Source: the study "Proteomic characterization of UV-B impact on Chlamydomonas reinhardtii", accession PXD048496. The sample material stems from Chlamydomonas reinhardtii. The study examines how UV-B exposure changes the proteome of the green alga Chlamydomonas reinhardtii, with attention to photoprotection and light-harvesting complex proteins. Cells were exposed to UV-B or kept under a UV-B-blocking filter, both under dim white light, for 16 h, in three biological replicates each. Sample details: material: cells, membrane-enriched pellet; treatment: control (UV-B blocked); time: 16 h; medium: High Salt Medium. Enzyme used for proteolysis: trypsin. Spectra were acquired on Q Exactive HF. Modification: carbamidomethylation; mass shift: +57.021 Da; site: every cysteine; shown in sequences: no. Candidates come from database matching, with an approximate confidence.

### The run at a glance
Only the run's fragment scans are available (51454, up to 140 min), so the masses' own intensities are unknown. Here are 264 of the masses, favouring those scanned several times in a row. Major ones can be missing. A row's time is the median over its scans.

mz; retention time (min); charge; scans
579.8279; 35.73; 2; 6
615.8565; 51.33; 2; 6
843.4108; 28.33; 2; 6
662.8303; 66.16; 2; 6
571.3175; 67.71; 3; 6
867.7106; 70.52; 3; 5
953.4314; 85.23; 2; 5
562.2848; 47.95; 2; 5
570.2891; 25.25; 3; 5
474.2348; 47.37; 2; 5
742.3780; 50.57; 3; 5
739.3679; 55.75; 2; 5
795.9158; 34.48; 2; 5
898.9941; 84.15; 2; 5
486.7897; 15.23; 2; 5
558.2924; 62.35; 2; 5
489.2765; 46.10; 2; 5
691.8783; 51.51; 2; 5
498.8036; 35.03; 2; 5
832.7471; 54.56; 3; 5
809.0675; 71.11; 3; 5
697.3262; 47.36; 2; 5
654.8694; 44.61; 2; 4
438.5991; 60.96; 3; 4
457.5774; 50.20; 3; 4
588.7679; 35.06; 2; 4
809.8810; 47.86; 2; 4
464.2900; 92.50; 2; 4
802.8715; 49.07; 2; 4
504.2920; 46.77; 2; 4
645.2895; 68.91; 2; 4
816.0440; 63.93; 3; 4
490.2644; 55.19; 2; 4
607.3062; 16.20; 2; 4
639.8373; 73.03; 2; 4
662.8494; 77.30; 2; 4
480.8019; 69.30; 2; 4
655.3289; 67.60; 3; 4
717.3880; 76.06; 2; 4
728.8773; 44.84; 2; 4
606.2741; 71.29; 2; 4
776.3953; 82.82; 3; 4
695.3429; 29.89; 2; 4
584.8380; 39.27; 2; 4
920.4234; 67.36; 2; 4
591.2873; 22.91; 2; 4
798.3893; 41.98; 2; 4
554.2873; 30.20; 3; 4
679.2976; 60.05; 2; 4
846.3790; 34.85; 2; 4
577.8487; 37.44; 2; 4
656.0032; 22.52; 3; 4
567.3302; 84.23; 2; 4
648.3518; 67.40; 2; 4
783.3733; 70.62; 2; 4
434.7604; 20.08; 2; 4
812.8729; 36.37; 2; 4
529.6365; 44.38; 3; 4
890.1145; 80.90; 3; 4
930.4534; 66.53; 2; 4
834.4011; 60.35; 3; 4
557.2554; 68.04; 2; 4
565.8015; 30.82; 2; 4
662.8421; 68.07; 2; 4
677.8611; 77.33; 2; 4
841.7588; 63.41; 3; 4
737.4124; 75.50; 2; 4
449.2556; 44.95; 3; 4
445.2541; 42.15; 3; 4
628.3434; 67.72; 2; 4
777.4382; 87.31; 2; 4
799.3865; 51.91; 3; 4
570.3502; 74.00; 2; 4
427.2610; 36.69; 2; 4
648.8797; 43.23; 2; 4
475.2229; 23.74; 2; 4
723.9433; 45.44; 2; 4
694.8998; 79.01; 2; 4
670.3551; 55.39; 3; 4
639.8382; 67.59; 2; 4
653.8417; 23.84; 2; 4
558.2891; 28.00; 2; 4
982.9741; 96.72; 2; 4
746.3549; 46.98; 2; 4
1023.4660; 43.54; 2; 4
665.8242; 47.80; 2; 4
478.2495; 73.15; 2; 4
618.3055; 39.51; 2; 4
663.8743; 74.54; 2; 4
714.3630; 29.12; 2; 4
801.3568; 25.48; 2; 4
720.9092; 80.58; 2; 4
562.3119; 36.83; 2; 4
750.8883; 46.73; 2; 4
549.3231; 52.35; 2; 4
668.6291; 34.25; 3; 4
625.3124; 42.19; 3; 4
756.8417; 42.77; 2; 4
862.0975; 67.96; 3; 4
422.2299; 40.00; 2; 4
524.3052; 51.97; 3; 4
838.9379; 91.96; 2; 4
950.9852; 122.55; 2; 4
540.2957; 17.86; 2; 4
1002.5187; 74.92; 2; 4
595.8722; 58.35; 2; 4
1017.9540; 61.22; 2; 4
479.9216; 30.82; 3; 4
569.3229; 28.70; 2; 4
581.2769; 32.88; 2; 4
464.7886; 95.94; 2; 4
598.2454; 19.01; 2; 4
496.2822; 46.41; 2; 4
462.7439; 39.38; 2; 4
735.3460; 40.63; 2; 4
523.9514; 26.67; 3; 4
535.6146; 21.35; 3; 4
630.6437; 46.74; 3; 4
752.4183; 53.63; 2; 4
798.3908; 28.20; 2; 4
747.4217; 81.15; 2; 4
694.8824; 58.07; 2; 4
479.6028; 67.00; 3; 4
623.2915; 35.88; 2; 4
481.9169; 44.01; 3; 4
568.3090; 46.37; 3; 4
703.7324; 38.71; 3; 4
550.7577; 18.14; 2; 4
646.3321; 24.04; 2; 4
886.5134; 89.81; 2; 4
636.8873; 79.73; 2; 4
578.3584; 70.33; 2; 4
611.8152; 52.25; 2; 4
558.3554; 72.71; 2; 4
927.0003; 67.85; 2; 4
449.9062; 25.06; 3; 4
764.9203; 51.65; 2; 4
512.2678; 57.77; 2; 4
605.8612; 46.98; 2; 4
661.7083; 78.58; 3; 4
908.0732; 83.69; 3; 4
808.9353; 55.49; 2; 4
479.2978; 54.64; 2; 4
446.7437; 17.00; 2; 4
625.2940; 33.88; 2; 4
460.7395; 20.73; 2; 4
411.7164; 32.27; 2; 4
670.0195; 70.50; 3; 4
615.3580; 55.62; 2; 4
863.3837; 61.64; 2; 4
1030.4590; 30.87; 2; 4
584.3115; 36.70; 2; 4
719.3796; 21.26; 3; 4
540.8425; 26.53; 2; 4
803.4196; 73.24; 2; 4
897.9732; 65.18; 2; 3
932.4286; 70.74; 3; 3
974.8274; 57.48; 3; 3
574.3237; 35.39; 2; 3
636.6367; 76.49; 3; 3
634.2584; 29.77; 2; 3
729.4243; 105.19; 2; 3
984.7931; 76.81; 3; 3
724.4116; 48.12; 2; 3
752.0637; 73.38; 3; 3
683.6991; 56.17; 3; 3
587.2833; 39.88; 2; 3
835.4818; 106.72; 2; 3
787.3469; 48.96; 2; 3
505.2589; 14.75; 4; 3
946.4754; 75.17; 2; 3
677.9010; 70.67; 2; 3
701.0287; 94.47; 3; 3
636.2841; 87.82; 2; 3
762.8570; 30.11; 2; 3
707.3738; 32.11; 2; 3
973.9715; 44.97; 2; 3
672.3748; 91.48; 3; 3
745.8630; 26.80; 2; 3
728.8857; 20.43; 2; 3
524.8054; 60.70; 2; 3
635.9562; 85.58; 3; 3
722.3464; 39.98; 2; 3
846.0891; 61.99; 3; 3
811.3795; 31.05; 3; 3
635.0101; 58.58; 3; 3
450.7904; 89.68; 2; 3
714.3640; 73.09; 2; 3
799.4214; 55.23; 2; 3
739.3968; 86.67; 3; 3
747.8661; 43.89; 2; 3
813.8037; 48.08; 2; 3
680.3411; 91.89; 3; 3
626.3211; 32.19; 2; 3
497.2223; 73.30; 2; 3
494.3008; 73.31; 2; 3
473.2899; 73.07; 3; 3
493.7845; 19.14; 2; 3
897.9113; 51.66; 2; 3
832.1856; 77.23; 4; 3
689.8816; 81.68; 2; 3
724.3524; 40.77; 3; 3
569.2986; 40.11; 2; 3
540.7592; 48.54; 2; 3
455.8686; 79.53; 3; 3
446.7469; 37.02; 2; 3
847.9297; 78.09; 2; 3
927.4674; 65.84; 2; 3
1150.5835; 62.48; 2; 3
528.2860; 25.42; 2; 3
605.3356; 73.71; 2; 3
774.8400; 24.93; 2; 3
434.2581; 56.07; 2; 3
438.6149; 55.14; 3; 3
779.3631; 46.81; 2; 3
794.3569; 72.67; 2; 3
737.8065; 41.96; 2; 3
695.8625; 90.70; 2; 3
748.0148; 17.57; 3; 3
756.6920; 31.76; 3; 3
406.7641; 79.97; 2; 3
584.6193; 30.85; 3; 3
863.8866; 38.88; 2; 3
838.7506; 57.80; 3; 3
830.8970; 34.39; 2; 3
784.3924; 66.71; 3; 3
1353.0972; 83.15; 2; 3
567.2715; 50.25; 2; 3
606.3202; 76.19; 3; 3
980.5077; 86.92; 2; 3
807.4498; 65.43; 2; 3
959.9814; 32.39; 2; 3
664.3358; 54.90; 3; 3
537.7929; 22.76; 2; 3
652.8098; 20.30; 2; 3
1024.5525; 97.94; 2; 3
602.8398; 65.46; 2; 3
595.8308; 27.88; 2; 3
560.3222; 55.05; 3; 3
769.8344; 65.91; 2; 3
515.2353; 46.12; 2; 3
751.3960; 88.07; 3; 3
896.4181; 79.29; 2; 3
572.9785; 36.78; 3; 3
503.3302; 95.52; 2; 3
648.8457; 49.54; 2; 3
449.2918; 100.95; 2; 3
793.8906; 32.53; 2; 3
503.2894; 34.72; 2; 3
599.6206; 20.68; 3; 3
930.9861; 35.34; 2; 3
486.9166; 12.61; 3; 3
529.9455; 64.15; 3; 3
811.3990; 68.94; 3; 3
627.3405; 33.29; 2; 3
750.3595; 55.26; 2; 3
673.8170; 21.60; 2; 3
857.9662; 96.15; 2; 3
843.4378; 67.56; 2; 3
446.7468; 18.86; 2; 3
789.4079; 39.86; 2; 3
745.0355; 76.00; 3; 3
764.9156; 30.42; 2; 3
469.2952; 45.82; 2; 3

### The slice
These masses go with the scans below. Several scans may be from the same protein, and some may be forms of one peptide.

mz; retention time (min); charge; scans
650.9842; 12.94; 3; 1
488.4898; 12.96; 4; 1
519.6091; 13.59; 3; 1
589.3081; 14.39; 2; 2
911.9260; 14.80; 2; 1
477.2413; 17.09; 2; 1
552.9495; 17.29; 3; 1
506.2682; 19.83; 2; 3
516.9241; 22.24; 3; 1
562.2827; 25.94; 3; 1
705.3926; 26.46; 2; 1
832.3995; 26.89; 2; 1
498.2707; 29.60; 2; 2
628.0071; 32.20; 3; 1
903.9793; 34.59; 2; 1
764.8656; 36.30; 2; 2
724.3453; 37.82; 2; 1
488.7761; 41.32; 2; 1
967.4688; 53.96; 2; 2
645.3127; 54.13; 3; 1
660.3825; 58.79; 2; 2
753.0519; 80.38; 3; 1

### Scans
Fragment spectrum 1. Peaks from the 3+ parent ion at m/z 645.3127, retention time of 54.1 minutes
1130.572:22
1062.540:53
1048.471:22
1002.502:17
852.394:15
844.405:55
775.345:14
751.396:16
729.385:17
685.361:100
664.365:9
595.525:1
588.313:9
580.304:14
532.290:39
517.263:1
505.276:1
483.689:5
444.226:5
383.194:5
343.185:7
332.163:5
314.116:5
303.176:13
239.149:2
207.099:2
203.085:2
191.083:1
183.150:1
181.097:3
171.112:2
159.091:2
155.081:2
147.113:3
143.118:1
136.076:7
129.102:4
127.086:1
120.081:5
Ion assignments:
* 303.176 = y_2+
* 588.313 = y_5+
* 685.361 = y_6+
* 343.185 = y_6++
* 1062.540 = y_9+
* 580.304 = y_10++
* 203.085 = b_2+
* 444.226 = b_4+
* 127.086 = internal PG-CO
* 143.118 = internal GL-CO
* 155.081 = internal PG
* 171.112 = internal GL
* 383.194 = internal PGLD
* 136.076 = immonium Y
First choice: MAIQDDTPTYLPGLDQR
How sure: fairly high, 90%
From: Plasma membrane ATPase (CHLRE_03g164600v5, A8IFK0)

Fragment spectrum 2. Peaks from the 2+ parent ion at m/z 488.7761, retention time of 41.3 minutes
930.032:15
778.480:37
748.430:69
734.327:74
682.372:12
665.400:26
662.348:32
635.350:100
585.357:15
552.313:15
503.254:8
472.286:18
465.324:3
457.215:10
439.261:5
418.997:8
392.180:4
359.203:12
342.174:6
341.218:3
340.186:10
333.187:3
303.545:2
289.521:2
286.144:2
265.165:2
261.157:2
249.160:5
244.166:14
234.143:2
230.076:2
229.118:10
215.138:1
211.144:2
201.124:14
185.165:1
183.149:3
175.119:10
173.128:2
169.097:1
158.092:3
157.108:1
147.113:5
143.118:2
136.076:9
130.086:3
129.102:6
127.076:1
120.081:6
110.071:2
Ion assignments:
* 175.119 = y_1+
* 359.203 = y_3+
* 472.286 = y_4+
* 635.350 = y_5+
* 748.430 = y_6+
* 229.118 = b_2+
* 157.108 = y_1-H2O+
* 158.092 = y_1-NH3+
* 342.174 = y_3-NH3+
* 201.124 = a_2+
* 183.149 = internal LP-CO
* 211.144 = internal LP
* 136.076 = immonium Y
First choice: DLIYLPSR
How sure: high, 99%
From: Uncharacterized protein (CHLRE_03g197350v5, A0A2K3DYR4)

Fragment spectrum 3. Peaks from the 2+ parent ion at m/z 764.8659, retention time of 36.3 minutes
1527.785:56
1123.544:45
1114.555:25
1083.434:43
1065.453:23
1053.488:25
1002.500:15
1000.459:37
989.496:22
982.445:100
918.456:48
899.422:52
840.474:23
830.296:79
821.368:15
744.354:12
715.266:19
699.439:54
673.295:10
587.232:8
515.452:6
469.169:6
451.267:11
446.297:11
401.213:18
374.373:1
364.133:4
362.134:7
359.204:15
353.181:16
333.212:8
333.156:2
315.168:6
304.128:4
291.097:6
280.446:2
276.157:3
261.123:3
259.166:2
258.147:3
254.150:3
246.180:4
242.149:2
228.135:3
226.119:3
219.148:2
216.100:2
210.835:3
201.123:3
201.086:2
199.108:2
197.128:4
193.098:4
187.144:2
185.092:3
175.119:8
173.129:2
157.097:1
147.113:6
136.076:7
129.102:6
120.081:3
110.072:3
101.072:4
Ion assignments:
* 147.113 = y_1+
* 246.180 = y_2+
* 333.212 = y_3+
* 446.297 = y_4+
* 699.439 = y_7+
* 291.097 = b_2+
* 362.134 = b_3+
* 715.266 = b_6+
* 830.296 = b_7+
* 1083.434 = b_10+
* 129.102 = y_1-H2O+
* 254.150 = internal PGV
* 469.169 = internal SHED
* 110.072 = immonium H
* 120.081 = immonium F
First choice: (fo)-DFASHEDPGVLSVK
How sure: fairly high, 90%
From: Transaldolase (CHLRE_01g032650v5, A8HQP0)

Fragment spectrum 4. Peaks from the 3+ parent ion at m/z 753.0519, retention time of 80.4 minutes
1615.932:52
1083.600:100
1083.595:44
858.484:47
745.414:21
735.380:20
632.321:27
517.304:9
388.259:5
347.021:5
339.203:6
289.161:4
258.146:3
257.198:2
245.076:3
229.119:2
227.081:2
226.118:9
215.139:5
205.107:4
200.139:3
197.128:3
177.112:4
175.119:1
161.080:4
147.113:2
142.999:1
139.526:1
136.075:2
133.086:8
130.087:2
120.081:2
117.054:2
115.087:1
Ion assignments:
* 147.113 = y_1+
* 388.259 = y_3+
* 517.304 = y_4+
* 632.321 = y_5+
* 745.414 = y_6+
* 858.484 = y_7+
* 1083.600 = y_9+
* 130.087 = y_1-NH3+
* 258.146 = y_2-NH3+
* 215.139 = a_2+
* 226.118 = internal PQ
* 229.119 = internal LD
* 245.076 = internal DE
* 339.203 = internal PQL
First choice: ELAGCDNITISPQLLDELQK
How sure: fairly high, 90%
From: Transaldolase (CHLRE_01g032650v5, A8HQP0)

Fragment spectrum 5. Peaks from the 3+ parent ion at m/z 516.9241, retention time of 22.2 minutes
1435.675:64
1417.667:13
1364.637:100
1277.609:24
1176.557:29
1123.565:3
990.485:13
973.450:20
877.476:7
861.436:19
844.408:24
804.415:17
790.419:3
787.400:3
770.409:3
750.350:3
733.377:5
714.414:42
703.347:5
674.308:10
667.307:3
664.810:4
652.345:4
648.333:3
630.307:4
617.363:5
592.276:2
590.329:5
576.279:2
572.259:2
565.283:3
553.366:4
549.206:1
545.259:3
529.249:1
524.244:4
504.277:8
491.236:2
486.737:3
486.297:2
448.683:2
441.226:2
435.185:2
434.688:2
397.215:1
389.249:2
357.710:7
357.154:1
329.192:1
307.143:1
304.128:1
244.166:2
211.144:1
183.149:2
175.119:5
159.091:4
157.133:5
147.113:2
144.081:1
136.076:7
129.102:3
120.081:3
Ion assignments:
* 175.119 = y_1+
* 804.415 = y_6+
* 861.436 = y_7+
* 990.485 = y_8+
* 1176.557 = y_9+
* 1277.609 = y_10+
* 1364.637 = y_11+
* 1435.675 = y_12+
* 545.259 = y_4-NH3+
* 674.308 = y_5-NH3+
* 844.408 = y_7-NH3+
* 973.450 = y_8-NH3+
* 486.737 = y_8-H2O++
* 630.307 = y_10-H2O++
* 1417.667 = y_12-H2O+
* 157.133 = a_2+
* 244.166 = a_3+
* 159.091 = immonium W
First choice: LASTWEGIEACRR
How sure: high, 99%
From: Transaldolase (CHLRE_01g032650v5, A8HQP0)

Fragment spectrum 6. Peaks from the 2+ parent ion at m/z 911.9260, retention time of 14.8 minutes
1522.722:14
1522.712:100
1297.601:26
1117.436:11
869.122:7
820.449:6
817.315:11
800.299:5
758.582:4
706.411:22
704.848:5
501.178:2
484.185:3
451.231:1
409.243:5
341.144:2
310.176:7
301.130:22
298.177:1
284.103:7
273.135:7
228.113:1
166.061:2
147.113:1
Ion assignments:
* 147.113 = y_1+
* 310.176 = y_2+
* 409.243 = y_3+
* 706.411 = y_6+
* 820.449 = y_7+
* 1297.601 = y_11+
* 1522.722 = y_13+
* 301.130 = b_2+
* 1117.436 = b_9+
* 273.135 = a_2+
* 298.177 = internal PSL
* 341.144 = internal PQD
* 501.178 = internal PQDC
First choice: YHPQDCTTNPSLVYK
How sure: high, 99%
From: Transaldolase (CHLRE_01g032650v5, A8HQP0)

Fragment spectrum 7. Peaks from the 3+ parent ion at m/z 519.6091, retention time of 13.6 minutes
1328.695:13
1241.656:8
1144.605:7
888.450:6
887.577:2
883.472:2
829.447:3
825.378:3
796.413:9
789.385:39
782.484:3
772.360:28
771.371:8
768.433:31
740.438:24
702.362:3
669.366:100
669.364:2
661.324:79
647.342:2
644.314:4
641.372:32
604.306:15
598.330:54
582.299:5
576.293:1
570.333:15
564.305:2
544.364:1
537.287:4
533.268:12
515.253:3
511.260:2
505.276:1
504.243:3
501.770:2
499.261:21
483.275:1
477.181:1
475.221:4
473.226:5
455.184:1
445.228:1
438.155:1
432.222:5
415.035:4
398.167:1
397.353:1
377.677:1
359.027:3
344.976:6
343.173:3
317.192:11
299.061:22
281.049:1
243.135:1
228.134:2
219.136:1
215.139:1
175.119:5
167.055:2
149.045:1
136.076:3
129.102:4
Ion assignments:
* 175.119 = y_1+
* 317.192 = y_3+
* 432.222 = y_4+
* 533.268 = y_5+
* 604.306 = y_6+
* 661.324 = y_7+
* 789.385 = y_8+
* 888.450 = y_9+
* 343.173 = b_3+
* 499.261 = b_5+
* 598.330 = b_6+
* 669.366 = b_7+
* 768.433 = b_8+
* 515.253 = y_5-H2O+
* 771.371 = y_8-H2O+
* 772.360 = y_8-NH3+
* 570.333 = a_6+
* 641.372 = a_7+
* 740.438 = a_8+
* 228.134 = internal VQ
First choice: RADVGVAVQGATDAAR
How sure: high, 99%
From: Plasma membrane ATPase (CHLRE_03g164600v5, A8IFK0)

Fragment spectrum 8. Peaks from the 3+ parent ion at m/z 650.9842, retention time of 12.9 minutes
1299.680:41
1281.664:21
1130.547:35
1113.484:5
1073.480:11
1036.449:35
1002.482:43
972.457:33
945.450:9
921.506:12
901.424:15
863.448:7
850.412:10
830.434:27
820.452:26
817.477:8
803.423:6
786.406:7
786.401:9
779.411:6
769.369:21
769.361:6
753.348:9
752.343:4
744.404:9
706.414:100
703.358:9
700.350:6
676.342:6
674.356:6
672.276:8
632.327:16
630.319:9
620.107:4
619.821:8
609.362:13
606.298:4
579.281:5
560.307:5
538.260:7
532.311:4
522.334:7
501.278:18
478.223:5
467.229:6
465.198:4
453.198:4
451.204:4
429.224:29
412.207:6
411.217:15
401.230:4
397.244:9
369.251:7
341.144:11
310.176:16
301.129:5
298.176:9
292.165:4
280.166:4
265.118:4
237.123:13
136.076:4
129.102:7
Against scan 6, this peptide measures about 128.09 Da heavier. The peaks in common include that scan's y_2+, y_6+ and y_7+. Moved by the same mass: scan 6's b_2+ to 429.224 (b_3+ here).
Ion assignments:
* 310.176 = y_2+
* 522.334 = y_4+
* 609.362 = y_5+
* 706.414 = y_6+
* 820.452 = y_7+
* 921.506 = y_8+
* 292.165 = b_2+
* 429.224 = b_3+
* 769.361 = b_6+
* 465.198 = b_7++
* 129.102 = y_1-H2O+
* 803.423 = y_7-NH3+
* 753.348 = y_13-NH3++
* 411.217 = b_3-H2O+
* 752.343 = b_6-NH3+
* 1113.484 = b_9-H2O+
* 401.230 = a_3+
* 280.166 = internal PSL-H2O
* 298.176 = internal PSL
* 341.144 = internal PQD
* 397.244 = internal PSLV
* 560.307 = internal PSLVY
* 136.076 = immonium Y
First choice: KYHPQDCTTNPSLVYK
How sure: high, 99%
From: Transaldolase (CHLRE_01g032650v5, A8HQP0)

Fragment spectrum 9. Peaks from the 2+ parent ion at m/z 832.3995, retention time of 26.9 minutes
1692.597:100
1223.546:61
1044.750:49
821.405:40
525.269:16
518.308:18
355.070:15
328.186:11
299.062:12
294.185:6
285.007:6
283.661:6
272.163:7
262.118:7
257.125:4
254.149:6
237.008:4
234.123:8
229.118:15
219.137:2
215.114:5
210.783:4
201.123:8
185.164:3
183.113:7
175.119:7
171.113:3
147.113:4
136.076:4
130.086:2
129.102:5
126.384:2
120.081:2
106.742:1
Ion assignments:
* 147.113 = y_1+
* 821.405 = y_7+
* 1223.546 = y_11+
* 229.118 = b_2+
* 328.186 = b_3+
* 129.102 = y_1-H2O+
* 130.086 = y_1-NH3+
* 201.123 = a_2+
First choice: EVVLDTADEEELSSK
How sure: fairly high, 90%
From: Chloride conductance regulatory protein ICln (CHLRE_12g538150v5, A0A2K3D5B6)

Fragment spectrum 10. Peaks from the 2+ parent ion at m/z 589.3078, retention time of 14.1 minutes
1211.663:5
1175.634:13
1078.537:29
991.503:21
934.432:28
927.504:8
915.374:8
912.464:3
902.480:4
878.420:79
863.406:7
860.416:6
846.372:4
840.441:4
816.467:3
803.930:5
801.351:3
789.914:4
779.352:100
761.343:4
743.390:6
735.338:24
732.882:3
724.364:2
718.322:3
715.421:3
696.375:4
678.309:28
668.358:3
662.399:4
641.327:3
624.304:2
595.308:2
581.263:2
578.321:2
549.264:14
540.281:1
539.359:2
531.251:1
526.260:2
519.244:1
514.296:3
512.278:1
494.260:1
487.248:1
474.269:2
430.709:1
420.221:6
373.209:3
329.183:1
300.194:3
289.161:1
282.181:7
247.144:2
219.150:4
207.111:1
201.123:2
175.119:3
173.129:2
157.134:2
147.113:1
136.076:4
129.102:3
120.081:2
Ion assignments:
* 175.119 = y_1+
* 420.221 = y_4+
* 549.264 = y_5+
* 678.309 = y_6+
* 779.352 = y_7+
* 878.420 = y_8+
* 991.503 = y_9+
* 1078.537 = y_10+
* 300.194 = b_3+
* 531.251 = y_5-H2O+
* 761.343 = y_7-H2O+
* 860.416 = y_8-H2O+
* 430.709 = y_8-H2O++
* 487.248 = y_9-H2O++
* 282.181 = b_3-H2O+
* 173.129 = internal SI-CO
* 201.123 = internal SI
First choice: VSIVTEESTGR
How sure: high, 99%
From: cGMP-dependent protein kinase (CL-PK2, Q9FXQ0)

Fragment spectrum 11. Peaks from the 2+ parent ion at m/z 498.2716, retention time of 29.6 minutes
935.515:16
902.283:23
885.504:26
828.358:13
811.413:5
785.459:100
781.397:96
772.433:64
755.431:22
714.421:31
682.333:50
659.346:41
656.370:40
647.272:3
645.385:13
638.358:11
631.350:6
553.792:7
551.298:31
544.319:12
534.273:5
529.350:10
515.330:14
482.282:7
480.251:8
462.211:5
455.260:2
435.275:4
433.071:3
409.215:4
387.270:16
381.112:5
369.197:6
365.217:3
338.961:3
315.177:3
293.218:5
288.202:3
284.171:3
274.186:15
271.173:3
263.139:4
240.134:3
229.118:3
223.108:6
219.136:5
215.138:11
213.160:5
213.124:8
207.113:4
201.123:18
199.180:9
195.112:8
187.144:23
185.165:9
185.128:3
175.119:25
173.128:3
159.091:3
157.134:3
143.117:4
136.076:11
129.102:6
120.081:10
Ion assignments:
* 175.119 = y_1+
* 409.215 = y_3+
* 480.251 = y_4+
* 551.298 = y_5+
* 682.333 = y_6+
* 781.397 = y_7+
* 215.138 = b_2+
* 534.273 = y_5-NH3+
* 187.144 = a_2+
* 120.081 = immonium F
First choice: TIVMAASFR
How sure: high, 99%
From: Transaldolase (CHLRE_01g032650v5, A8HQP0)

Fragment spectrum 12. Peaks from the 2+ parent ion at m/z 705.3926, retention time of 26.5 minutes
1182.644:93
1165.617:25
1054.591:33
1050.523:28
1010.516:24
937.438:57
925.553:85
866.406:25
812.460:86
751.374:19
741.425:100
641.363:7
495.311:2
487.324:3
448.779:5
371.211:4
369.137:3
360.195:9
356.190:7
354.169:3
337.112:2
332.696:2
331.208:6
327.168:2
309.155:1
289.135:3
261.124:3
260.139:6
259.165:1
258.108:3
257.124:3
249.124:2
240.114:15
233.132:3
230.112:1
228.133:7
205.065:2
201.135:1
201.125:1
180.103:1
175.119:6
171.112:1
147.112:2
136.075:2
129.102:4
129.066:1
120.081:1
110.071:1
Ion assignments:
* 175.119 = y_1+
* 331.208 = y_3+
* 741.425 = y_7+
* 371.211 = y_7++
* 812.460 = y_8+
* 925.553 = y_9+
* 1054.591 = y_10+
* 1182.644 = y_11+
* 228.133 = b_2+
* 356.190 = b_3+
* 1165.617 = y_11-NH3+
* 230.112 = internal QE-CO
* 257.124 = internal QQ
* 258.108 = internal QE
First choice: VQQEIAPAIEGVR
How sure: high, 99%
From: Plasma membrane ATPase (CHLRE_03g164600v5, A8IFK0)

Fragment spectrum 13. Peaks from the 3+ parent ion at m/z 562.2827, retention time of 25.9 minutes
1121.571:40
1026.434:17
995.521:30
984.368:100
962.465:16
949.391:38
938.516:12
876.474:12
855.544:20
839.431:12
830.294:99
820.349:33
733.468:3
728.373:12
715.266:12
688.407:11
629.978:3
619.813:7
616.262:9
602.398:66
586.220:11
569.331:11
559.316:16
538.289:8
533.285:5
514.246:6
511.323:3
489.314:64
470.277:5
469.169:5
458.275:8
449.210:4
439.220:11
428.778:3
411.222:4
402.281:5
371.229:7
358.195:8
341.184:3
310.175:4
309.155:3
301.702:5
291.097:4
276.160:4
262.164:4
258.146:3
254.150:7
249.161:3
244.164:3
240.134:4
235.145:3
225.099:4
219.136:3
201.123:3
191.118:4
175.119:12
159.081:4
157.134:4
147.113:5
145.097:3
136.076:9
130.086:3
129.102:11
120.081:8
Relative to scan 3, the neutral mass is about 156.11 Da heavier. Shared peaks include that scan's b_2+, b_6+ and b_7+. Moved by the same mass: that scan's y_2+ to 402.281 (y_3+ here), y_3+ to 489.314 (y_4+ here), y_4+ to 602.398 (y_5+ here), y_7+ to 855.544 (y_8+ here).
Ion assignments:
* 175.119 = y_1+
* 402.281 = y_3+
* 489.314 = y_4+
* 602.398 = y_5+
* 301.702 = y_5++
* 855.544 = y_8+
* 291.097 = b_2+
* 586.220 = b_5+
* 715.266 = b_6+
* 830.294 = b_7+
* 984.368 = b_9+
* 201.123 = internal LS
* 225.099 = internal SH
* 254.150 = internal PGV
* 469.169 = internal SHED
* 120.081 = immonium F
First choice: (fo)-DFASHEDPGVLSVKR
How sure: fairly high, 85%
From: Transaldolase (CHLRE_01g032650v5, A8HQP0)

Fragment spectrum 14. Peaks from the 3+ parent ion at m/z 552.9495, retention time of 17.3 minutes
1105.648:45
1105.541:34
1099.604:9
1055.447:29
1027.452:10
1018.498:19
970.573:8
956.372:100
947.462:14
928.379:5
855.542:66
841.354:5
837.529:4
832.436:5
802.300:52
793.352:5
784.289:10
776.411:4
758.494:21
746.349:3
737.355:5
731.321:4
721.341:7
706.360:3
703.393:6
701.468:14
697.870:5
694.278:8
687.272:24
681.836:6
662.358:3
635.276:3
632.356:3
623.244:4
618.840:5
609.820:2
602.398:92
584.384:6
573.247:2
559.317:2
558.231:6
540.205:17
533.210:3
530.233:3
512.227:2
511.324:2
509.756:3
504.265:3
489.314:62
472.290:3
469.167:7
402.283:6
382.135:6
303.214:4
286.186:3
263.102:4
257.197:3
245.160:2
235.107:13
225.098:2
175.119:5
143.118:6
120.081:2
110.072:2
Against scan 13, the neutral mass is about 28.00 Da lighter. Shared peaks include that scan's y_1+, y_3+, y_4+, y_5+ and y_8+. Shifted by that mass: that scan's b_2+ to 263.102, b_5+ to 558.231, b_6+ to 687.272, b_7+ to 802.300, b_9+ to 956.372.
Ion assignments:
* 175.119 = y_1+
* 303.214 = y_2+
* 402.283 = y_3+
* 489.314 = y_4+
* 245.160 = y_4++
* 602.398 = y_5+
* 701.468 = y_6+
* 758.494 = y_7+
* 855.542 = y_8+
* 970.573 = y_9+
* 1099.604 = y_10+
* 618.840 = y_11++
* 662.358 = y_12++
* 697.870 = y_13++
* 263.102 = b_2+
* 558.231 = b_5+
* 687.272 = b_6+
* 802.300 = b_7+
* 956.372 = b_9+
* 1055.447 = b_10+
* 286.186 = y_2-NH3+
* 472.290 = y_4-NH3+
* 584.384 = y_5-H2O+
* 837.529 = y_8-H2O+
* 784.289 = b_7-H2O+
* 235.107 = a_2+
* 530.233 = a_5+
* 928.379 = a_9+
* 1027.452 = a_10+
* 225.098 = internal SH
* 382.135 = internal HED
* 469.167 = internal SHED
* 110.072 = immonium H
* 120.081 = immonium F
First choice: DFASHEDPGVLSVKR
How sure: high, 99%
From: Transaldolase (CHLRE_01g032650v5, A8HQP0)

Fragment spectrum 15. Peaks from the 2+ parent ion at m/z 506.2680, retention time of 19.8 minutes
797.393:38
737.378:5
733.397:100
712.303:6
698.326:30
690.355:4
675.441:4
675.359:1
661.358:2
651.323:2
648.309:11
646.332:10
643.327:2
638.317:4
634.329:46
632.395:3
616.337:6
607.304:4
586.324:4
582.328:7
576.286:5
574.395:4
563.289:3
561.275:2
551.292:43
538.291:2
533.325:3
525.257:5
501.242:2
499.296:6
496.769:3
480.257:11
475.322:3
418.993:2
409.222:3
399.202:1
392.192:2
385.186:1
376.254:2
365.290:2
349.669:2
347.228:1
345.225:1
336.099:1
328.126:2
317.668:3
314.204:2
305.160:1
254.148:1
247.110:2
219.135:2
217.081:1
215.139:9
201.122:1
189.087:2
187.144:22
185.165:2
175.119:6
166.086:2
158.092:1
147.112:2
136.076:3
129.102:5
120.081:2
Against scan 11, this peptide measures about 15.99 Da heavier. Shared peaks include that scan's b_2+, y_1+, y_3+, y_4+ and y_5+. Moved by the same mass: that scan's y_6+ to 698.326, y_7+ to 797.393.
Ion assignments:
* 175.119 = y_1+
* 409.222 = y_3+
* 480.257 = y_4+
* 551.292 = y_5+
* 698.326 = y_6+
* 349.669 = y_6++
* 797.393 = y_7+
* 399.202 = y_7++
* 215.139 = b_2+
* 314.204 = b_3+
* 690.355 = b_7+
* 158.092 = y_1-NH3+
* 305.160 = y_2-NH3+
* 392.192 = y_3-NH3+
* 634.329 = y_6-CH4SO+
* 317.668 = y_6-CH4SO++
* 733.397 = y_7-CH4SO+
* 187.144 = a_2+
* 120.081 = immonium F
First choice: TIVM(ox)AASFR
How sure: high, 99%
From: Transaldolase (CHLRE_01g032650v5, A8HQP0)

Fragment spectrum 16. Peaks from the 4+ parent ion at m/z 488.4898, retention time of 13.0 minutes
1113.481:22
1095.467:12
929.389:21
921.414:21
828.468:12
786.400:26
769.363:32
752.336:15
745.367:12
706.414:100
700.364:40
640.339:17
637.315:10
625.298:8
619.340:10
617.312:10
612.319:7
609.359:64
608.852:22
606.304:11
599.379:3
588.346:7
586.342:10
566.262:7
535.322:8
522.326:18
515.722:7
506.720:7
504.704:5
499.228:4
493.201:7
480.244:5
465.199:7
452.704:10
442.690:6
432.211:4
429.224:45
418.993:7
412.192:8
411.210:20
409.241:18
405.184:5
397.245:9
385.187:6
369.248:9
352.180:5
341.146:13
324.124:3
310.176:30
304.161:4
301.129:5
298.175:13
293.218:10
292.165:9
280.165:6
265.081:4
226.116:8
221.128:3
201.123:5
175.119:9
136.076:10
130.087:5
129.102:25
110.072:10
Same neutral mass as scan 8, at another charge and at about the same time. The peaks in common include that scan's b_2+, b_3+, b_6+, b_7++, y_2+, y_4+, y_5+ and y_6+.
Ion assignments:
* 310.176 = y_2+
* 409.241 = y_3+
* 522.326 = y_4+
* 609.359 = y_5+
* 706.414 = y_6+
* 292.165 = b_2+
* 429.224 = b_3+
* 769.363 = b_6+
* 385.187 = b_6++
* 929.389 = b_7+
* 465.199 = b_7++
* 515.722 = b_8++
* 129.102 = y_1-H2O+
* 130.087 = y_1-NH3+
* 411.210 = b_3-H2O+
* 412.192 = b_3-NH3+
* 637.315 = b_5-NH3+
* 752.336 = b_6-NH3+
* 506.720 = b_8-H2O++
* 1113.481 = b_9-H2O+
* 201.123 = internal SL
* 226.116 = internal PQ
* 280.165 = internal PSL-H2O
* 298.175 = internal PSL
* 301.129 = internal YH
* 341.146 = internal PQD
* 397.245 = internal PSLV
* 110.072 = immonium H
* 136.076 = immonium Y
First choice: KYHPQDCTTNPSLVYK
How sure: high, 99%
From: Transaldolase (CHLRE_01g032650v5, A8HQP0)

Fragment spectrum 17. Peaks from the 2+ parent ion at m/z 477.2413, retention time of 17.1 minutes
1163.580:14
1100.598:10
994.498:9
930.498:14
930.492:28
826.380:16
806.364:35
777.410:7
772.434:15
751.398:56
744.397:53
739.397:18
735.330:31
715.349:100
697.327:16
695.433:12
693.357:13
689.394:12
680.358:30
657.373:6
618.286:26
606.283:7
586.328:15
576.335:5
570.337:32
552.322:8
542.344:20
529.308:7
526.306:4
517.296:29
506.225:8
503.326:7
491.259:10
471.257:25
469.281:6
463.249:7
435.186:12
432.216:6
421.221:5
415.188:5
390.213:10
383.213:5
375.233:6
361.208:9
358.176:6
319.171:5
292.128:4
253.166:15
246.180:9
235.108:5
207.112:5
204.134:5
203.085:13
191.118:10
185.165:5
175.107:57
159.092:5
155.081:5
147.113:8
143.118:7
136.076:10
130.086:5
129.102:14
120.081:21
Ion assignments:
* 147.113 = y_1+
* 246.180 = y_2+
* 361.208 = y_3+
* 517.296 = y_5+
* 680.358 = y_6+
* 751.398 = y_7+
* 203.085 = b_2+
* 129.102 = y_1-H2O+
* 130.086 = y_1-NH3+
* 136.076 = immonium Y
First choice: AMAYGVDVK
How sure: high, 99%
From: Plasma membrane ATPase (CHLRE_03g164600v5, A8IFK0)
Probable co-eluting peptide: AVPGLSAM(ox)ADKLSR, charge 3, m/z 477.93; its peaks: y_3+ 375.233, y_4+ 503.326, y_6+ 689.394, y_9+ 994.498

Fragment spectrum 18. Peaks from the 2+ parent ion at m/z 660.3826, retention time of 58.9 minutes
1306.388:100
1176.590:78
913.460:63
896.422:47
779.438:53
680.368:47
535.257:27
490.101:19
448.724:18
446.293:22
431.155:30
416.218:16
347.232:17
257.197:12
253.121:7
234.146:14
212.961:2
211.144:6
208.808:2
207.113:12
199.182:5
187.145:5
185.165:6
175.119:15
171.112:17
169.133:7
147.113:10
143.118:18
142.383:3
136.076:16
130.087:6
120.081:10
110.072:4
Ion assignments:
* 147.113 = y_1+
* 234.146 = y_2+
* 347.232 = y_3+
* 446.293 = y_4+
* 171.112 = b_2+
* 130.087 = y_1-NH3+
* 143.118 = a_2+
* 136.076 = immonium Y
First choice: AVAYNELLVLSK
How sure: fairly high, 85%
From: Protein kinase domain-containing protein (CHLRE_03g204300v5, A0A2K3DZ53)

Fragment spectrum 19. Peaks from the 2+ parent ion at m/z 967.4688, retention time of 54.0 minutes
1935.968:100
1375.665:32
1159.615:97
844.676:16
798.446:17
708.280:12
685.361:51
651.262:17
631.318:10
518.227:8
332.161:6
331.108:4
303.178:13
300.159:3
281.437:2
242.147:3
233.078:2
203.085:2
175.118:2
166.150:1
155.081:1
The same neutral mass as scan 1, at another charge and at about the same time. Shared peaks include that scan's b_2+, y_2+ and y_6+.
Ion assignments:
* 175.118 = y_1+
* 303.178 = y_2+
* 685.361 = y_6+
* 798.446 = y_7+
* 1159.615 = y_10+
* 1375.665 = y_12+
* 203.085 = b_2+
* 155.081 = internal PG
First choice: MAIQDDTPTYLPGLDQR
How sure: fairly high, 90%
From: Plasma membrane ATPase (CHLRE_03g164600v5, A8IFK0)

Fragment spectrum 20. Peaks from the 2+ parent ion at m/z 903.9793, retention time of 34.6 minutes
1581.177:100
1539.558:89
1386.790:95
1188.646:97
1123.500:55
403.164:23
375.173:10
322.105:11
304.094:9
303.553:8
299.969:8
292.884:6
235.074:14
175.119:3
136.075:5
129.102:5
Ion assignments:
* 1188.646 = y_11+
* 1386.790 = y_13+
* 235.074 = b_2+
* 322.105 = b_3+
* 129.102 = y_1-H2O+
* 304.094 = b_3-H2O+
* 403.164 = b_4-H2O+
First choice: SM(ox)SVVVADTGELDLVKK
How sure: fairly high, 90%
From: Transaldolase (CHLRE_01g032650v5, A8HQP0)

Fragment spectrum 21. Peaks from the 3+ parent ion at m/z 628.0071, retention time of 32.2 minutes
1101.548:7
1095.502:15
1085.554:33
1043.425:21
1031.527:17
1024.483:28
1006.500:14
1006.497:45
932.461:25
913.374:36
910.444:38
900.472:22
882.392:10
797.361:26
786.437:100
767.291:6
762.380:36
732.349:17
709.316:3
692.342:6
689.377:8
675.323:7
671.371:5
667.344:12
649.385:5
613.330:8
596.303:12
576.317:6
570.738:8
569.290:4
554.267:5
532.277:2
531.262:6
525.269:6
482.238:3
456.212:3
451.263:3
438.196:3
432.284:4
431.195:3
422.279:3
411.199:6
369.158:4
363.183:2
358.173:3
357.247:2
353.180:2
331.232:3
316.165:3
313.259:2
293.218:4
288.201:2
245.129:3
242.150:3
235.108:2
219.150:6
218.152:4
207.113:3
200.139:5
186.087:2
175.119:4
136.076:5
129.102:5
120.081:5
Ion assignments:
* 218.152 = y_2+
* 331.232 = y_3+
* 432.284 = y_4+
* 689.377 = y_6+
* 786.437 = y_7+
* 900.472 = y_8+
* 1085.554 = y_11+
* 613.330 = b_7+
* 129.102 = y_1-H2O+
* 200.139 = y_2-H2O+
* 671.371 = y_6-H2O+
* 353.180 = b_4-NH3+
* 525.269 = b_6-NH3+
* 596.303 = b_7-NH3+
* 667.344 = b_8-NH3+
* 186.087 = internal GGA
* 242.150 = internal ALG
* 358.173 = internal AANT
* 569.290 = internal PEQTL
First choice: LAANTAAALGGANPEQTLAK
How sure: fairly high, 90%
From: Plasma membrane ATPase (CHLRE_03g164600v5, A8IFK0)

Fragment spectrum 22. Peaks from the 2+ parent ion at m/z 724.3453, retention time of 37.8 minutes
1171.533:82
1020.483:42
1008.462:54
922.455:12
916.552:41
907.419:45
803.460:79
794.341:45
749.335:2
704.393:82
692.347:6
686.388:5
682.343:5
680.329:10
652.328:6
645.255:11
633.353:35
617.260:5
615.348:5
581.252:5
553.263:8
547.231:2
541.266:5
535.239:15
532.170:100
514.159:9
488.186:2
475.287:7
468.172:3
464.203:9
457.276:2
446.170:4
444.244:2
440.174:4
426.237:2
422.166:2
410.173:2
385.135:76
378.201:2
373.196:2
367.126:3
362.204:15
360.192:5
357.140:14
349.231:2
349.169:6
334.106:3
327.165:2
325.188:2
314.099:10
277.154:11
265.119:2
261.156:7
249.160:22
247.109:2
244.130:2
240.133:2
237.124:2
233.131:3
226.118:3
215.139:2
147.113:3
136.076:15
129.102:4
Ion assignments:
* 147.113 = y_1+
* 349.169 = y_3+
* 464.203 = y_4+
* 535.239 = y_5+
* 794.341 = y_7+
* 907.419 = y_8+
* 1008.462 = y_9+
* 1171.533 = y_10+
* 277.154 = b_2+
* 541.266 = b_4+
* 129.102 = y_1-H2O+
* 244.130 = y_2-H2O+
* 249.160 = a_2+
* 360.192 = internal LYT-H2O
* 378.201 = internal LYT
* 446.170 = internal CVAD
* 136.076 = immonium Y
First choice: YLYTLCVADSDK
How sure: high, 99%
From: 60S ribosomal protein L38 (CHLRE_07g325746v5, Q8GUQ9)

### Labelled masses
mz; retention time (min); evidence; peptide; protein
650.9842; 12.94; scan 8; KYHPQDCTTNPSLVYK; Transaldolase (A8HQP0)
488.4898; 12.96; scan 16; KYHPQDCTTNPSLVYK; Transaldolase (A8HQP0)
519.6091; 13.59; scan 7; RADVGVAVQGATDAAR; Plasma membrane ATPase (A8IFK0)
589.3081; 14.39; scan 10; VSIVTEESTGR; CL-PK2
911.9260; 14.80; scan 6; YHPQDCTTNPSLVYK; Transaldolase (A8HQP0)
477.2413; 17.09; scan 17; AMAYGVDVK; Plasma membrane ATPase (A8IFK0)
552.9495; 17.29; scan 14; DFASHEDPGVLSVKR; Transaldolase (A8HQP0)
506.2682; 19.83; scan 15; TIVM(ox)AASFR; Transaldolase (A8HQP0)
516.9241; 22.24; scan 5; LASTWEGIEACRR; Transaldolase (A8HQP0)
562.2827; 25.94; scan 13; (fo)-DFASHEDPGVLSVKR; Transaldolase (A8HQP0)
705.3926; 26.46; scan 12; VQQEIAPAIEGVR; Plasma membrane ATPase (A8IFK0)
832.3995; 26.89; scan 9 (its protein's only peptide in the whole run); EVVLDTADEEELSSK; Chloride conductance regulatory protein ICln (A0A2K3D5B6) (rests on one peptide)
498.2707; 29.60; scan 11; TIVMAASFR; Transaldolase (A8HQP0)
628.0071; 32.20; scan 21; LAANTAAALGGANPEQTLAK; Plasma membrane ATPase (A8IFK0)
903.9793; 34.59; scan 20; SM(ox)SVVVADTGELDLVKK; Transaldolase (A8HQP0)
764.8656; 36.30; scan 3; (fo)-DFASHEDPGVLSVK; Transaldolase (A8HQP0)
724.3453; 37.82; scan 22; YLYTLCVADSDK; 60S ribosomal protein L38 (Q8GUQ9)
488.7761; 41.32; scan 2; DLIYLPSR; Uncharacterized protein (A0A2K3DYR4)
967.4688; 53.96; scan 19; MAIQDDTPTYLPGLDQR; Plasma membrane ATPase (A8IFK0)
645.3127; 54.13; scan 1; MAIQDDTPTYLPGLDQR; Plasma membrane ATPase (A8IFK0)
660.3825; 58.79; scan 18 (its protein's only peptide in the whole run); AVAYNELLVLSK; Protein kinase domain-containing protein (A0A2K3DZ53) (rests on one peptide)
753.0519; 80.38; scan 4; ELAGCDNITISPQLLDELQK; Transaldolase (A8HQP0)

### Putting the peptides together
- Scans 1, 7, 12, 17, 19 and 21: 5 peptides of Plasma membrane ATPase (CHLRE_03g164600v5, A8IFK0). These scans cover residues 330-346, 486-494, 587-602, 1037-1049 and 1055-1074 of its 1081 residues.
- Scans 3, 4, 5, 6, 8, 11, 13, 14, 15, 16 and 20: 8 peptides of Transaldolase (CHLRE_01g032650v5, A8HQP0). These scans cover residues 62-93, 189-201, 249-263, 275-283 and 290-309 of its 382 residues.